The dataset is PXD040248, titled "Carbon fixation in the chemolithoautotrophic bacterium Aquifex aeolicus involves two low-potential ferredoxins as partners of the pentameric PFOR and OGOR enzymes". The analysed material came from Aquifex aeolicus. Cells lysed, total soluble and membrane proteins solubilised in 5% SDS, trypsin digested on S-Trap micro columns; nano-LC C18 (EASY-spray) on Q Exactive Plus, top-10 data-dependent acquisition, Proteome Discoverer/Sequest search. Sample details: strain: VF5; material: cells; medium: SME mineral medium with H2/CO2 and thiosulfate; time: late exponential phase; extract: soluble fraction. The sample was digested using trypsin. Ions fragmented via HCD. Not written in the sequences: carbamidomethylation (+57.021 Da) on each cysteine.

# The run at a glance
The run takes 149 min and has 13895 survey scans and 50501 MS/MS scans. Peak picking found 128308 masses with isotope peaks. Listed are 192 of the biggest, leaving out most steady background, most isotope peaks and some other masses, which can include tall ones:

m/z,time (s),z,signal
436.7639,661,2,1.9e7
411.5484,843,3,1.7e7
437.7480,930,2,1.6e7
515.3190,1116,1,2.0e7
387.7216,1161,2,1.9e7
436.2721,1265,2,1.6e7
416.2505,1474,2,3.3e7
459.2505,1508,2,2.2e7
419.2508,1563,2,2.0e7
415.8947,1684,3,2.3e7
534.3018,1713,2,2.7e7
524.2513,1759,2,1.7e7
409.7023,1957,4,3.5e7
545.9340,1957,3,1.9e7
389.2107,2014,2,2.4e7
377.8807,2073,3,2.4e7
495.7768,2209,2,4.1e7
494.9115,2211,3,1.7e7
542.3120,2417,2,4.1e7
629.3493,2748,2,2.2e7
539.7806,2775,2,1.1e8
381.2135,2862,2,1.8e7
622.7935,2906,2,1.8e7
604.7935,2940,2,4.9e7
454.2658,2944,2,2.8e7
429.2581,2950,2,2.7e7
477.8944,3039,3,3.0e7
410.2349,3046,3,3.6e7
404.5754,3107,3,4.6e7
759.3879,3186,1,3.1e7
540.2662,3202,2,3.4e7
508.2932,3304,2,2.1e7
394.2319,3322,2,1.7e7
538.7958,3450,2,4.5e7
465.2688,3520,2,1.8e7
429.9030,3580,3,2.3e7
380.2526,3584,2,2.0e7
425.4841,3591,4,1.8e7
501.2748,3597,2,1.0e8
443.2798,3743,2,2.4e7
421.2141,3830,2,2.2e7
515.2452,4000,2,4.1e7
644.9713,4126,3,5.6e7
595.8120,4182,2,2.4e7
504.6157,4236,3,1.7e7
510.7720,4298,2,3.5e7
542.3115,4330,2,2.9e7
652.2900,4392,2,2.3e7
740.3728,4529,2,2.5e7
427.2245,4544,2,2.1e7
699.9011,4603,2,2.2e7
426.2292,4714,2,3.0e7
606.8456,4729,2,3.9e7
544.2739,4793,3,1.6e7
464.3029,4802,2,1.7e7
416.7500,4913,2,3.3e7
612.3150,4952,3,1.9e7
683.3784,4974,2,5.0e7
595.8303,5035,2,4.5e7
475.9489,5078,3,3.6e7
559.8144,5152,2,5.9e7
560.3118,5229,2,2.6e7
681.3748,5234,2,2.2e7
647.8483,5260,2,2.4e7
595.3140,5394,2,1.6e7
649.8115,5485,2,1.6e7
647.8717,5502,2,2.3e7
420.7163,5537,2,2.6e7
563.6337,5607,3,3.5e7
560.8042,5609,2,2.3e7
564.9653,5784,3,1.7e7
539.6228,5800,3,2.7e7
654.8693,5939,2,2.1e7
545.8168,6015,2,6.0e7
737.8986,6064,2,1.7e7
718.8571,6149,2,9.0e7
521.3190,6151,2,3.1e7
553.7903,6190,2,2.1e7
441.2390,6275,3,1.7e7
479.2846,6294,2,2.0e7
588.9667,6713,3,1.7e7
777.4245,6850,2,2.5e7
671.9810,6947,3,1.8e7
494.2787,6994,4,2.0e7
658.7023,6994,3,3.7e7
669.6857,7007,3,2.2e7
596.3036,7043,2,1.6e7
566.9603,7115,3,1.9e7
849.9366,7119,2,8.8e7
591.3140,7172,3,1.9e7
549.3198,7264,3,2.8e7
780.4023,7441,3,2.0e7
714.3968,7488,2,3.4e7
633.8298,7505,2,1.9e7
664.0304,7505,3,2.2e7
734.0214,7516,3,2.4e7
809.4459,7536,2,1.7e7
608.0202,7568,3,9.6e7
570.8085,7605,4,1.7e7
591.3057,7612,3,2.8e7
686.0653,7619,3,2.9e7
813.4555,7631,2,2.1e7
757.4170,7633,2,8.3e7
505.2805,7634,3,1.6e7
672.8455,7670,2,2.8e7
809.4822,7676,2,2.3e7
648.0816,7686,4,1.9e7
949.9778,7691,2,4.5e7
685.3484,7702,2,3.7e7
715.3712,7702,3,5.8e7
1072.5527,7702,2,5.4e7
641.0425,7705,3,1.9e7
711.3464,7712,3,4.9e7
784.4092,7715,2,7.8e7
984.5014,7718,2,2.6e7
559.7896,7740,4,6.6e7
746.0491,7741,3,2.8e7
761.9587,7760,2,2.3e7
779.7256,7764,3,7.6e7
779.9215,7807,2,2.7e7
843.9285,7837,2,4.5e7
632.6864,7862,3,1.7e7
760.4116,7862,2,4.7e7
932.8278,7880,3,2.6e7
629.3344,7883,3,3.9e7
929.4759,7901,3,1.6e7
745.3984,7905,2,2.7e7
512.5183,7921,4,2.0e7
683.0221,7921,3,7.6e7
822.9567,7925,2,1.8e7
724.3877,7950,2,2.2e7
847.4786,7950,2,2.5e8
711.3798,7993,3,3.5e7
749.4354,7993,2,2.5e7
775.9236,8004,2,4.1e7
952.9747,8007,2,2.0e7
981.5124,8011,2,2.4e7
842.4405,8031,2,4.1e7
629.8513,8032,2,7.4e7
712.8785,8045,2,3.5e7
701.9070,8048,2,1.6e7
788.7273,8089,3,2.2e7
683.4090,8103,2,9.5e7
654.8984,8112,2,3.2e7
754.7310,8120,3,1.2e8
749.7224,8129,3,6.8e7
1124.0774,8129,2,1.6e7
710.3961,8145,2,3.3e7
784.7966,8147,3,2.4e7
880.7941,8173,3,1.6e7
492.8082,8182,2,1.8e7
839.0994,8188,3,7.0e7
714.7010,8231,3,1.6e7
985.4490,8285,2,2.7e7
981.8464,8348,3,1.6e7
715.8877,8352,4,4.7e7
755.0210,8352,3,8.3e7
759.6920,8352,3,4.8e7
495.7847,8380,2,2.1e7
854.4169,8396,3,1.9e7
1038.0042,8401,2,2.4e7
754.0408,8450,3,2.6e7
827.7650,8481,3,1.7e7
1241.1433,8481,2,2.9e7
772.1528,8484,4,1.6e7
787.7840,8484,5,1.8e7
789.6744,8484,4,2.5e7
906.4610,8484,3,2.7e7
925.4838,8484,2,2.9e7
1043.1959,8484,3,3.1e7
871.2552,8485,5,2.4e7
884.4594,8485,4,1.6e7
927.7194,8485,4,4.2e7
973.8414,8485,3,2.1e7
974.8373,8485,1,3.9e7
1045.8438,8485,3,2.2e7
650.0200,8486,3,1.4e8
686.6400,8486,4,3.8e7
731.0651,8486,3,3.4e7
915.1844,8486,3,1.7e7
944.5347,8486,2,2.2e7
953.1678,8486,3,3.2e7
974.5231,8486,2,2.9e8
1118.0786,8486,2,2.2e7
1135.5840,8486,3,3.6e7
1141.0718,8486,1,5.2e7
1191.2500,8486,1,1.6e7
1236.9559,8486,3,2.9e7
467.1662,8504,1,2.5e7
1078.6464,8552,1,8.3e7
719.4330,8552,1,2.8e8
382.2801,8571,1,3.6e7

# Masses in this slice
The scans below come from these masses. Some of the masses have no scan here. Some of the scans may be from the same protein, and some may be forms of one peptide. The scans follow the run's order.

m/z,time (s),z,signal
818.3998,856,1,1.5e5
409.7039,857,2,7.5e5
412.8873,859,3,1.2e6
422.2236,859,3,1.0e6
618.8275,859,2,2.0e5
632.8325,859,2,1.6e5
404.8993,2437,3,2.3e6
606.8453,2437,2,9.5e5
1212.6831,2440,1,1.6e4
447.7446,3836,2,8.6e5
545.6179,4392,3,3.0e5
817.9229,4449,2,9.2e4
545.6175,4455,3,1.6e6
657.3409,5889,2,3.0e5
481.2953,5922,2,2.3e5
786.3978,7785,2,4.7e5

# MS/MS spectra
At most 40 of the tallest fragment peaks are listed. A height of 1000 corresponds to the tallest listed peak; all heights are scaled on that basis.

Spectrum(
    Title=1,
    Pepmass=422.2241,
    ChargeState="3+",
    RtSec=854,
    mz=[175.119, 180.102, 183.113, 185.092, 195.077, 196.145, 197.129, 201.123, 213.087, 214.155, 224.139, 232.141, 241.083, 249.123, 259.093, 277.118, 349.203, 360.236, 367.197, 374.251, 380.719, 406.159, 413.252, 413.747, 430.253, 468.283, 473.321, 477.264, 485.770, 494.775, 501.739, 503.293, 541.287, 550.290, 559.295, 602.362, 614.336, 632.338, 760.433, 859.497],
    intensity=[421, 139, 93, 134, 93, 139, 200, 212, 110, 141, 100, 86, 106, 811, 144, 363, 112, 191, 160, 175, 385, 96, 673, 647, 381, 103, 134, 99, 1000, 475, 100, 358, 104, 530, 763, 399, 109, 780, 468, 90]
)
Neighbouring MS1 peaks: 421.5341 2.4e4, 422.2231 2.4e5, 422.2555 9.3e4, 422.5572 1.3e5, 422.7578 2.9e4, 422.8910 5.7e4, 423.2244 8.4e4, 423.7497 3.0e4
Peptide candidates:
1. FEEVKEEAKR	99%
Source protein: Chaperone protein DnaK (dnaK, O67118)
Assigned peaks:
mz,ion
175.119,y1
241.083,internal EE-H2O
249.123,a2
259.093,internal EE
277.118,b2
374.251,y3
380.719,y6(2+)
406.159,b3
430.253,y7(2+)
485.770,y8-H2O(2+)
494.775,y8(2+)
503.293,y4
550.290,y9-H2O(2+)
559.295,y9(2+)
632.338,y5
760.433,y6
859.497,y7

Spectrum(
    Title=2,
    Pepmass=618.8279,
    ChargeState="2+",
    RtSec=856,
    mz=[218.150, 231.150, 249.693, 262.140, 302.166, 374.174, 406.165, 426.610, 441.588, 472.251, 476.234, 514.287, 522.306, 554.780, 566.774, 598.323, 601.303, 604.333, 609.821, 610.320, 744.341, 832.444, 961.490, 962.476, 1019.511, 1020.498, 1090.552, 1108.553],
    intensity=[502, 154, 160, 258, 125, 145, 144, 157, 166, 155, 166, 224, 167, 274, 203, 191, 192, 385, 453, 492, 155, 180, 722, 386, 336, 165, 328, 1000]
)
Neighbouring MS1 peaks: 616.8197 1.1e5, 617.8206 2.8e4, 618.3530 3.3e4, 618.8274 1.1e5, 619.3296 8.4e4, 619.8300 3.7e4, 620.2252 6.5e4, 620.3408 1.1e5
Peptide candidates:
1. KFEEVKEEAK	99%
Source protein: Chaperone protein DnaK (dnaK, O67118)
Assigned peaks:
mz,ion
218.150,y2
406.165,internal FEE
476.234,y4
554.780,y9(2+)
604.333,y5
609.821,precursor-H2O(2+)
610.320,precursor-NH3(2+)
832.444,y7
961.490,y8
1019.511,b8
1090.552,b9
1108.553,y9

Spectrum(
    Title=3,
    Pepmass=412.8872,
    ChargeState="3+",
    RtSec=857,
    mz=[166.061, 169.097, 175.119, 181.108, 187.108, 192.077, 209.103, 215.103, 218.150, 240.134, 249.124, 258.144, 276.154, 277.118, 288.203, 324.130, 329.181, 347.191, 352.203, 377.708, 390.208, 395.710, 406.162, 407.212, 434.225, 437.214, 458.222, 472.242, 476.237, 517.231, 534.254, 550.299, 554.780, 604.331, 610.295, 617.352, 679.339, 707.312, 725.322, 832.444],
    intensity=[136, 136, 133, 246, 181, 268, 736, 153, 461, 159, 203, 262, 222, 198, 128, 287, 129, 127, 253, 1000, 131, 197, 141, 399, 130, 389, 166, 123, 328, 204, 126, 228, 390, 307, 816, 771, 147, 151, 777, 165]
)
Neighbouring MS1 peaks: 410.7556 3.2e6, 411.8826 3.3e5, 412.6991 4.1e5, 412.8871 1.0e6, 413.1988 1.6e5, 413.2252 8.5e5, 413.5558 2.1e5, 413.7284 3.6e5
The same neutral mass as scan 2, in a different charge state and at about the same time. Recurring here: that scan's y2, y4, y5, y7 and y9(2+).
Peptide candidates:
1. KFEEVKEEAK	99%
Source protein: Chaperone protein DnaK (dnaK, O67118)
Assigned peaks:
mz,ion
218.150,y2
329.181,y3-H2O
347.191,y3
352.203,y6(2+)
406.162,internal FEE
407.212,precursor-NH3(3+)
458.222,y4-H2O
472.242,y8-H2O(2+)
476.237,y4
517.231,b4-NH3
534.254,b4
554.780,y9(2+)
604.331,y5
832.444,y7

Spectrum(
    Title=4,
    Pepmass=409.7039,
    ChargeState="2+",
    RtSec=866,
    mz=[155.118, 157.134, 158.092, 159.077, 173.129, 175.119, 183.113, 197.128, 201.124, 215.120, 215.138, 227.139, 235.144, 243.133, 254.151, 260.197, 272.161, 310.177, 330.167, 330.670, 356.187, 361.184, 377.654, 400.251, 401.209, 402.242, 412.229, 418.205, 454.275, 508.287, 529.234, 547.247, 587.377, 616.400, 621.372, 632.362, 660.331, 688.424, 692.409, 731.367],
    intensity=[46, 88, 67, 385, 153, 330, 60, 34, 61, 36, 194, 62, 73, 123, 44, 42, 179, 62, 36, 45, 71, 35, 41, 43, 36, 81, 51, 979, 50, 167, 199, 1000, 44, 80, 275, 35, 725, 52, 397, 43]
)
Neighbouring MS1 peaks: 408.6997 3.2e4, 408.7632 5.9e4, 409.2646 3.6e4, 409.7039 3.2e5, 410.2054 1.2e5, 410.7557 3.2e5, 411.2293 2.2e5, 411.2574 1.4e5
Peptide candidates:
1. SALEGADR	99%
Source protein: Metallo-beta-lactamase domain-containing protein (aq_1625, O67548)
Assigned peaks:
mz,ion
158.092,y1-NH3
159.077,b2
175.119,y1
215.138,internal LE-CO
243.133,internal LE
254.151,b3-H2O
272.161,b3
330.670,y6(2+)
361.184,y3
418.205,y4
529.234,y5-H2O
547.247,y5
660.331,y6
731.367,y7

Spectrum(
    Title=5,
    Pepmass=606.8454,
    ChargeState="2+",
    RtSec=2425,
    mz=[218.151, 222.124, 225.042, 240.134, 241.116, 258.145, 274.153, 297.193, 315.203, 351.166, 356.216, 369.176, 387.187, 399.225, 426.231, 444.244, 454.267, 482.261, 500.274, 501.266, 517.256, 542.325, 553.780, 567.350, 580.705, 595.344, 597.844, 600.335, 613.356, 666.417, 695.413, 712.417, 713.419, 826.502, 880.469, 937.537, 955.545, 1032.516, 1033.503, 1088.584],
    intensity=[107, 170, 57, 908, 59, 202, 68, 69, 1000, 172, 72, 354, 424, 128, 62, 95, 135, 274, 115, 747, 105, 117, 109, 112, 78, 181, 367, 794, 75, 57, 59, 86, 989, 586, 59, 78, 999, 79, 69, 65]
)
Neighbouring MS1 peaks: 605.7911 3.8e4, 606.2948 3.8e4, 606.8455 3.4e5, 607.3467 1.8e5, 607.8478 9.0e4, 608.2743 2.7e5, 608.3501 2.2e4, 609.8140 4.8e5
Peptide candidates:
1. EKEILVGEPAK	99%
Source protein: Chaperone protein DnaK (dnaK, O67118)
Assigned peaks:
mz,ion
218.151,y2
240.134,b2-H2O
241.116,b2-NH3
258.145,b2
297.193,y3-H2O
315.203,y3
356.216,internal EIL
369.176,b3-H2O
387.187,b3
399.225,internal LVGE
426.231,y4-H2O
444.244,y4
482.261,b4-H2O
500.274,b4
501.266,y5
542.325,y10(2+)
595.344,b5-H2O
597.844,precursor-H2O(2+)
600.335,y6
613.356,b5
695.413,y7-H2O
712.417,b6
713.419,y7
826.502,y8
880.469,b8-H2O
937.537,y9-H2O
955.545,y9

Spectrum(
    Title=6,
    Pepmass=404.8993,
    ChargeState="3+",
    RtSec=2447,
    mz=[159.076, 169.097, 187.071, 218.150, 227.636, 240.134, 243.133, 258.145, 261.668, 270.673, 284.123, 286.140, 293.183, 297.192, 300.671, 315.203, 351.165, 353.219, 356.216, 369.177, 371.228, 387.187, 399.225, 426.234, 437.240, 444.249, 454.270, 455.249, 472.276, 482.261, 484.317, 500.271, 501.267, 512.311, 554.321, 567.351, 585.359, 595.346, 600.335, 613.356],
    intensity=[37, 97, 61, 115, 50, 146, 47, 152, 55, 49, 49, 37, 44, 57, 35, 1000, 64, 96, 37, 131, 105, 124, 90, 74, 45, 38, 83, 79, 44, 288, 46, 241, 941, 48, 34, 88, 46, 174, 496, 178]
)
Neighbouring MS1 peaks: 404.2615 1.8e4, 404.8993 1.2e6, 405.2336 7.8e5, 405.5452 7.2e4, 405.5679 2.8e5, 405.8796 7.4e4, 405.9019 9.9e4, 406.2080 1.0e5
The same neutral mass as scan 5, at another charge and at about the same time. Shared peaks include scan 5's b3, b4, b5, y2, y3, y4, y5 and y6.
Peptide candidates:
1. EKEILVGEPAK	99%
Source protein: Chaperone protein DnaK (dnaK, O67118)
Assigned peaks:
mz,ion
159.076,internal GE-CO
169.097,internal PA
187.071,internal GE
218.150,y2
240.134,b2-H2O
243.133,internal EI
258.145,b2
284.123,internal GEP
286.140,internal VGE
297.192,y3-H2O
300.671,y6(2+)
315.203,y3
353.219,internal KEI-H2O
356.216,internal EIL
369.177,b3-H2O
371.228,internal KEI
387.187,b3
399.225,precursor-NH3(3+)
426.234,y4-H2O
444.249,y4
472.276,a4
482.261,b4-H2O
500.271,b4
501.267,y5
585.359,a5
595.346,b5-H2O
600.335,y6
613.356,b5

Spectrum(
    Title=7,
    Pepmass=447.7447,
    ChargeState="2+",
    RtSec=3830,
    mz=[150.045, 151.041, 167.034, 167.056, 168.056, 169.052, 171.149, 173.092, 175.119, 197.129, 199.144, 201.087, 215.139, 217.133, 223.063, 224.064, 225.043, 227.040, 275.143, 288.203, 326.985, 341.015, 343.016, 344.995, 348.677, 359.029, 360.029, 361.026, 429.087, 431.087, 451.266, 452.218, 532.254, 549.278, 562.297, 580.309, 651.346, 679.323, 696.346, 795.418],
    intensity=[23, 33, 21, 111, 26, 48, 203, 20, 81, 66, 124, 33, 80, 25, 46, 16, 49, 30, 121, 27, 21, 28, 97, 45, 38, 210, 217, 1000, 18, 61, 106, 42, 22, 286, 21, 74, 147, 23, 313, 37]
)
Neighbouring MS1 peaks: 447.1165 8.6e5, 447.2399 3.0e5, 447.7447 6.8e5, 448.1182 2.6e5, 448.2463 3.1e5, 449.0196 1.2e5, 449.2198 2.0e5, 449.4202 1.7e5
Peptide candidates:
1. VVFPYNR	99%
Source protein: Metallo-beta-lactamase domain-containing protein (aq_1625, O67548)
Assigned peaks:
mz,ion
171.149,a2
175.119,y1
199.144,b2
275.143,y4(2+)
348.677,y5(2+)
532.254,y4-NH3
549.278,y4
679.323,y5-NH3
696.346,y5
795.418,y6

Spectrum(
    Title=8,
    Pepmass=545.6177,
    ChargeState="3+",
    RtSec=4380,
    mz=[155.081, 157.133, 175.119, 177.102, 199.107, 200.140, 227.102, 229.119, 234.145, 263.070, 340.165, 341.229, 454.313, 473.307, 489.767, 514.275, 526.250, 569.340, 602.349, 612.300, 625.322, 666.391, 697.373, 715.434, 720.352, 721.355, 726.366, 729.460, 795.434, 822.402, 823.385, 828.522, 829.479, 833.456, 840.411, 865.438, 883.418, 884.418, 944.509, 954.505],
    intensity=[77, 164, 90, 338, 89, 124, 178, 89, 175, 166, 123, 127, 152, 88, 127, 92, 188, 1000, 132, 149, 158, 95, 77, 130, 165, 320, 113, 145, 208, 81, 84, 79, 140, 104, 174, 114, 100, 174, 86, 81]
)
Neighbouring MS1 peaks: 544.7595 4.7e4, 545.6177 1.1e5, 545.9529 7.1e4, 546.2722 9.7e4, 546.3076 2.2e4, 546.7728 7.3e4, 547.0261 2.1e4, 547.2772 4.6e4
Peptide candidates:
1. RAILDPENTVYESK	99%
Source protein: Chaperone protein DnaK (dnaK, O67118)
Assigned peaks:
mz,ion
199.107,internal PE-CO
227.102,internal PE
229.119,internal LD
234.145,y2
341.229,b3
454.313,b4
526.250,y4
569.340,b5
625.322,y5
666.391,b6
726.366,y6
795.434,b7
822.402,y7-H2O
823.385,y7-NH3
840.411,y7

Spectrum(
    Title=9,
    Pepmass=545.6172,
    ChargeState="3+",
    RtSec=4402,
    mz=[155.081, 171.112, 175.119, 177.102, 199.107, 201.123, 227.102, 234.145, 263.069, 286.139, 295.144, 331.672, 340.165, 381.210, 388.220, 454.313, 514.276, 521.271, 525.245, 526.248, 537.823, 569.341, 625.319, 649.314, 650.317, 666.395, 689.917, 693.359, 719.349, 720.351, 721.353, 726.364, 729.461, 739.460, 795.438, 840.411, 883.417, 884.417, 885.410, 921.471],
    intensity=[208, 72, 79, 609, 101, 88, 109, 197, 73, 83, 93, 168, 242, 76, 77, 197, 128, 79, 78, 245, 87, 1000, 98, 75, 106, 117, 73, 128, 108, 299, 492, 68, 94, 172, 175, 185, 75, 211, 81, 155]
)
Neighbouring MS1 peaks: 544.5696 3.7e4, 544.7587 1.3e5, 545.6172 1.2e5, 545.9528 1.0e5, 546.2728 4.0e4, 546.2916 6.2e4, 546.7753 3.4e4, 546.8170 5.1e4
The same precursor as scan 8 and at about the same time. The peaks in common include scan 8's b5, b6, b7, y2, y4, y5, y6 and y7.
Peptide candidates:
1. RAILDPENTVYESK	99%
Source protein: Chaperone protein DnaK (dnaK, O67118)
Assigned peaks:
mz,ion
234.145,y2
454.313,b4
525.245,y9-NH3(2+)
526.248,y4
569.341,b5
625.319,y5
666.395,b6
726.364,y6
795.438,b7
840.411,y7

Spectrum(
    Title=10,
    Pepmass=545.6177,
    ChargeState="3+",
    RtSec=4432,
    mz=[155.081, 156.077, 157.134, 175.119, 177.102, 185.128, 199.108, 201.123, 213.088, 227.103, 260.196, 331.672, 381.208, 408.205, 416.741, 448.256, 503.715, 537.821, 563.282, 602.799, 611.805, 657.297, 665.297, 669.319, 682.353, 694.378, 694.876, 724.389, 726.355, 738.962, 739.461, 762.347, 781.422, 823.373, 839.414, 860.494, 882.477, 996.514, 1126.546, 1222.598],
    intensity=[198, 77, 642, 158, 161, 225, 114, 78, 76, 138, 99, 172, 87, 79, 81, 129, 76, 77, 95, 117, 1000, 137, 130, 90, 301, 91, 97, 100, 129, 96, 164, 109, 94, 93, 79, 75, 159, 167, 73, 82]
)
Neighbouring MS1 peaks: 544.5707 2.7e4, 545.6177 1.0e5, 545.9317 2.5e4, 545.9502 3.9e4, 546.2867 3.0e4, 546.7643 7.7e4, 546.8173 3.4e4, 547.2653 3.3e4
Peptide candidates:
1. AILDPENTVYESKR	99%
Source protein: Chaperone protein DnaK (dnaK, O67118)
Assigned peaks:
mz,ion
157.134,a2
175.119,y1
185.128,b2
199.108,internal PE-CO
201.123,internal TV
213.088,internal DP
227.103,internal PE
563.282,y9(2+)
602.799,y10-H2O(2+)
611.805,y10(2+)
669.319,y11(2+)
682.353,y5
781.422,y6
882.477,y7
996.514,y8
1222.598,y10

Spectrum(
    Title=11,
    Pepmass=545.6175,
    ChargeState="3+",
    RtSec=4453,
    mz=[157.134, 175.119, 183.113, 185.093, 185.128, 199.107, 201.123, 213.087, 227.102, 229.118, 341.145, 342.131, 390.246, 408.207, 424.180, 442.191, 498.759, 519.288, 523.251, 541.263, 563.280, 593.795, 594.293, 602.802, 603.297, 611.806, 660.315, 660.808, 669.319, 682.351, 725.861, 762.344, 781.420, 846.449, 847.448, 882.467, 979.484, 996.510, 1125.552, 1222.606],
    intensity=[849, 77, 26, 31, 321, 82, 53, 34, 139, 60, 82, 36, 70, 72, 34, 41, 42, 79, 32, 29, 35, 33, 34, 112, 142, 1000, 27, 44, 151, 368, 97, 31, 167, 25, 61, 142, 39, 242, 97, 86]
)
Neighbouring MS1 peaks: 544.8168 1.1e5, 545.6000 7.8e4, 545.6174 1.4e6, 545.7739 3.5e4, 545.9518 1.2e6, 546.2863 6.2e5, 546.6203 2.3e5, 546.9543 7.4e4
The same precursor as scan 10 and at about the same time. Shared peaks include that scan's y5, y6, y7, y8, y9(2+), y10, y10(2+) and y11(2+).
Peptide candidates:
1. AILDPENTVYESKR	99%
Source protein: Chaperone protein DnaK (dnaK, O67118)
Assigned peaks:
mz,ion
157.134,a2
175.119,y1
183.113,internal TV-H2O
185.093,internal DP-CO
185.128,b2
199.107,internal PE-CO
201.123,internal TV
213.087,internal DP
227.102,internal PE
229.118,internal LD
341.145,internal PEN
342.131,internal DPE
390.246,y3
442.191,internal PENT
498.759,y8(2+)
519.288,y4
541.263,internal PENTV
563.280,y9(2+)
602.802,y10-H2O(2+)
603.297,y10-NH3(2+)
611.806,y10(2+)
660.315,y11-H2O(2+)
660.808,y11-NH3(2+)
669.319,y11(2+)
682.351,y5
725.861,y12(2+)
781.420,y6
882.467,y7
979.484,y8-NH3
996.510,y8
1125.552,y9
1222.606,y10

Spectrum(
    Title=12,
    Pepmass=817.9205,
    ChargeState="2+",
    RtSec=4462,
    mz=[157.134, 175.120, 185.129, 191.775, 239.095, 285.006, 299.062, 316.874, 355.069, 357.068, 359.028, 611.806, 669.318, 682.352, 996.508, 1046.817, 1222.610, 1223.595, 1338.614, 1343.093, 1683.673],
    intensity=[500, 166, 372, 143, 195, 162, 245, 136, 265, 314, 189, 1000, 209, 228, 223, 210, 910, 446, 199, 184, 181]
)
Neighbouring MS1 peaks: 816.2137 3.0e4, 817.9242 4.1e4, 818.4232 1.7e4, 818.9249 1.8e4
The same neutral mass as scan 11, in a different charge state and at about the same time. Recurring here: that scan's b2, y1, y5, y8, y10, y10(2+) and y11(2+).
Peptide candidates:
1. AILDPENTVYESKR	90%
Source protein: Chaperone protein DnaK (dnaK, O67118)
Assigned peaks:
mz,ion
157.134,a2
175.120,y1
185.129,b2
611.806,y10(2+)
669.318,y11(2+)
682.352,y5
996.508,y8
1222.610,y10

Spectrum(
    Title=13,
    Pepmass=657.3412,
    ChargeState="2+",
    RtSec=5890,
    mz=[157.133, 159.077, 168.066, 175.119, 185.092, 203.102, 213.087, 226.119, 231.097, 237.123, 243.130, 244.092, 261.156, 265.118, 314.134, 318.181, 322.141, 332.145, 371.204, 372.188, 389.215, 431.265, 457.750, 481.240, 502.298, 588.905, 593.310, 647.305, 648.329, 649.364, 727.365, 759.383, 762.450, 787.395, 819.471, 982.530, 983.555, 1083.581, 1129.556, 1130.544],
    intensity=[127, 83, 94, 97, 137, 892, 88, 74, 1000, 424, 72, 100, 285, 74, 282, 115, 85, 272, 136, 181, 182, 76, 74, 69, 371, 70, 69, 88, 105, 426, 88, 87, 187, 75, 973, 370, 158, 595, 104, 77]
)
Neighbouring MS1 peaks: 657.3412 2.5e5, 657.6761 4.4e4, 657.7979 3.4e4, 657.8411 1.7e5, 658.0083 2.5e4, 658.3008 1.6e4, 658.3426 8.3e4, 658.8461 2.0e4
Peptide candidates:
1. TETYGLFLQNK	99%
Source protein: Metallo-beta-lactamase domain-containing protein (aq_1625, O67548)
Assigned peaks:
mz,ion
203.102,a2
213.087,b2-H2O
231.097,b2
237.123,internal TY-CO
261.156,y2
265.118,internal TY
314.134,b3-H2O
318.181,internal GLF
322.141,internal TYG
332.145,b3
371.204,y3-H2O
372.188,y3-NH3
389.215,y3
431.265,internal GLFL
502.298,y4
647.305,b6-H2O
648.329,precursor-H2O(2+)
649.364,y5
762.450,y6
819.471,y7
982.530,y8
1083.581,y9

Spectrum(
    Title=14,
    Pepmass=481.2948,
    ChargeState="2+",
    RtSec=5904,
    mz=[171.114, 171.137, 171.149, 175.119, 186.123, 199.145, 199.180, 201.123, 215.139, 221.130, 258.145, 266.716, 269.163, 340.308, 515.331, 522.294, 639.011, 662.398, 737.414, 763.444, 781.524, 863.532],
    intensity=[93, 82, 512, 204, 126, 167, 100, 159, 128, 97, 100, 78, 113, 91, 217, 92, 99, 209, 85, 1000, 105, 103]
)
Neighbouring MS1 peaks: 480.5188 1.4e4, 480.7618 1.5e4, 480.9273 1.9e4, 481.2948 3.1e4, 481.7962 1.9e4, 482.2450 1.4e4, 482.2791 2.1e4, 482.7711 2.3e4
Peptide candidates:
1. VVTFNLIR	99%
Source protein: Metallo-beta-lactamase domain-containing protein (aq_1625, O67548)
Assigned peaks:
mz,ion
171.149,a2
175.119,y1
199.145,b2
201.123,internal VT
515.331,y4
662.398,y5
763.444,y6

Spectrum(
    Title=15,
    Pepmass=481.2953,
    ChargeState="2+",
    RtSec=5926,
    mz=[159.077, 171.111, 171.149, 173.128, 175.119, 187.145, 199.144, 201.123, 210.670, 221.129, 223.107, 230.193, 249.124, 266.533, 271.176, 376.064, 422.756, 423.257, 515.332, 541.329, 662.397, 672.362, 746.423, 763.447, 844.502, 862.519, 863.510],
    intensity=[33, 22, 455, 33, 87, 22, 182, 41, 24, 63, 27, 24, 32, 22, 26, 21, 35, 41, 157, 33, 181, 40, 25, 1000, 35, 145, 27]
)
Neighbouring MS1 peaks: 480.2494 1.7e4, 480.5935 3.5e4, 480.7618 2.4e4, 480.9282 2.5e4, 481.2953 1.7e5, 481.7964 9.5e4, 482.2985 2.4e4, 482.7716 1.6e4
The same precursor as scan 14 and at about the same time. Shared peaks include that scan's b2, y1, y4, y5 and y6.
Peptide candidates:
1. VVTFNLIR	99%
Source protein: Metallo-beta-lactamase domain-containing protein (aq_1625, O67548)
Assigned peaks:
mz,ion
171.149,a2
173.128,internal VT-CO
175.119,y1
199.144,b2
201.123,internal VT
221.129,internal TF-CO
249.124,internal TF
271.176,y2-NH3
422.756,y7-H2O(2+)
515.332,y4
662.397,y5
746.423,y6-NH3
763.447,y6
844.502,y7-H2O
862.519,y7

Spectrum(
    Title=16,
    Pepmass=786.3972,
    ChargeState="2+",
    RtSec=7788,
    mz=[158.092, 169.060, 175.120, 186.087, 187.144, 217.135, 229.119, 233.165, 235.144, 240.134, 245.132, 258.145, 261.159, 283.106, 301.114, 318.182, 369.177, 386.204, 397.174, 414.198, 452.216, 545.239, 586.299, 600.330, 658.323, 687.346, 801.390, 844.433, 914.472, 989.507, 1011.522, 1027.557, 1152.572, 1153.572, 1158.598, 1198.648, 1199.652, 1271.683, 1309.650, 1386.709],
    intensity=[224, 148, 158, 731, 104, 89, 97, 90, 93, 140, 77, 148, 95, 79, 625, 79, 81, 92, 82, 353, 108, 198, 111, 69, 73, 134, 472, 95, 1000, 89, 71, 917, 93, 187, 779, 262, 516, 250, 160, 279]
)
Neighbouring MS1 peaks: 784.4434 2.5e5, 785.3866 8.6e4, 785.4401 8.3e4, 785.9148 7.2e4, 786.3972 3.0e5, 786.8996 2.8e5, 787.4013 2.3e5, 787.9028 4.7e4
Peptide candidates:
1. NADLMIINTTFYR	99%
Source protein: Metallo-beta-lactamase domain-containing protein (aq_1625, O67548)
Assigned peaks:
mz,ion
158.092,a2
169.060,b2-NH3
175.120,y1
186.087,b2
217.135,internal LM-CO
229.119,internal DL
245.132,internal LM
283.106,b3-H2O
301.114,b3
386.204,a4
397.174,b4-NH3
414.198,b4
545.239,b5
586.299,y4
658.323,b6
687.346,y5
801.390,y6
914.472,y7
1027.557,y8
1158.598,y9
1271.683,y10
1386.709,y11

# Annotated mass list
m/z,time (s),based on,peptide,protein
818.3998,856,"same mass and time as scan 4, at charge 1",SALEGADR,Metallo-beta-lactamase domain-containing protein (O67548)
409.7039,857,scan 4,SALEGADR,Metallo-beta-lactamase domain-containing protein (O67548)
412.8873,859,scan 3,KFEEVKEEAK,dnaK
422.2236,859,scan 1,FEEVKEEAKR,dnaK
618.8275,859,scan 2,KFEEVKEEAK,dnaK
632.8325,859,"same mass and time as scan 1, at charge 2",FEEVKEEAKR,dnaK
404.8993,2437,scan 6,EKEILVGEPAK,dnaK
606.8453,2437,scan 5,EKEILVGEPAK,dnaK
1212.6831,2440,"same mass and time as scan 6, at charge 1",EKEILVGEPAK,dnaK
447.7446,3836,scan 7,VVFPYNR,Metallo-beta-lactamase domain-containing protein (O67548)
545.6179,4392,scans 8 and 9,RAILDPENTVYESK,dnaK
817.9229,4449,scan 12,AILDPENTVYESKR,dnaK
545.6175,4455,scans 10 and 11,AILDPENTVYESKR,dnaK
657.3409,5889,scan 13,TETYGLFLQNK,Metallo-beta-lactamase domain-containing protein (O67548)
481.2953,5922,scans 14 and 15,VVTFNLIR,Metallo-beta-lactamase domain-containing protein (O67548)
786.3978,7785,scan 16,NADLMIINTTFYR,Metallo-beta-lactamase domain-containing protein (O67548)

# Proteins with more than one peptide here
- Scans 1, 2, 3, 5, 6, 8, 9, 10, 11 and 12: 5 peptides of Chaperone protein DnaK (dnaK, O67118). These scans cover residues 49-59, 61-75 and 80-90 of its 632 residues.
- Scans 4, 7, 13, 14, 15 and 16: 5 peptides of Metallo-beta-lactamase domain-containing protein (aq_1625, O67548). These scans cover residues 13-20, 95-109, 142-152 and 172-184 of its 249 residues.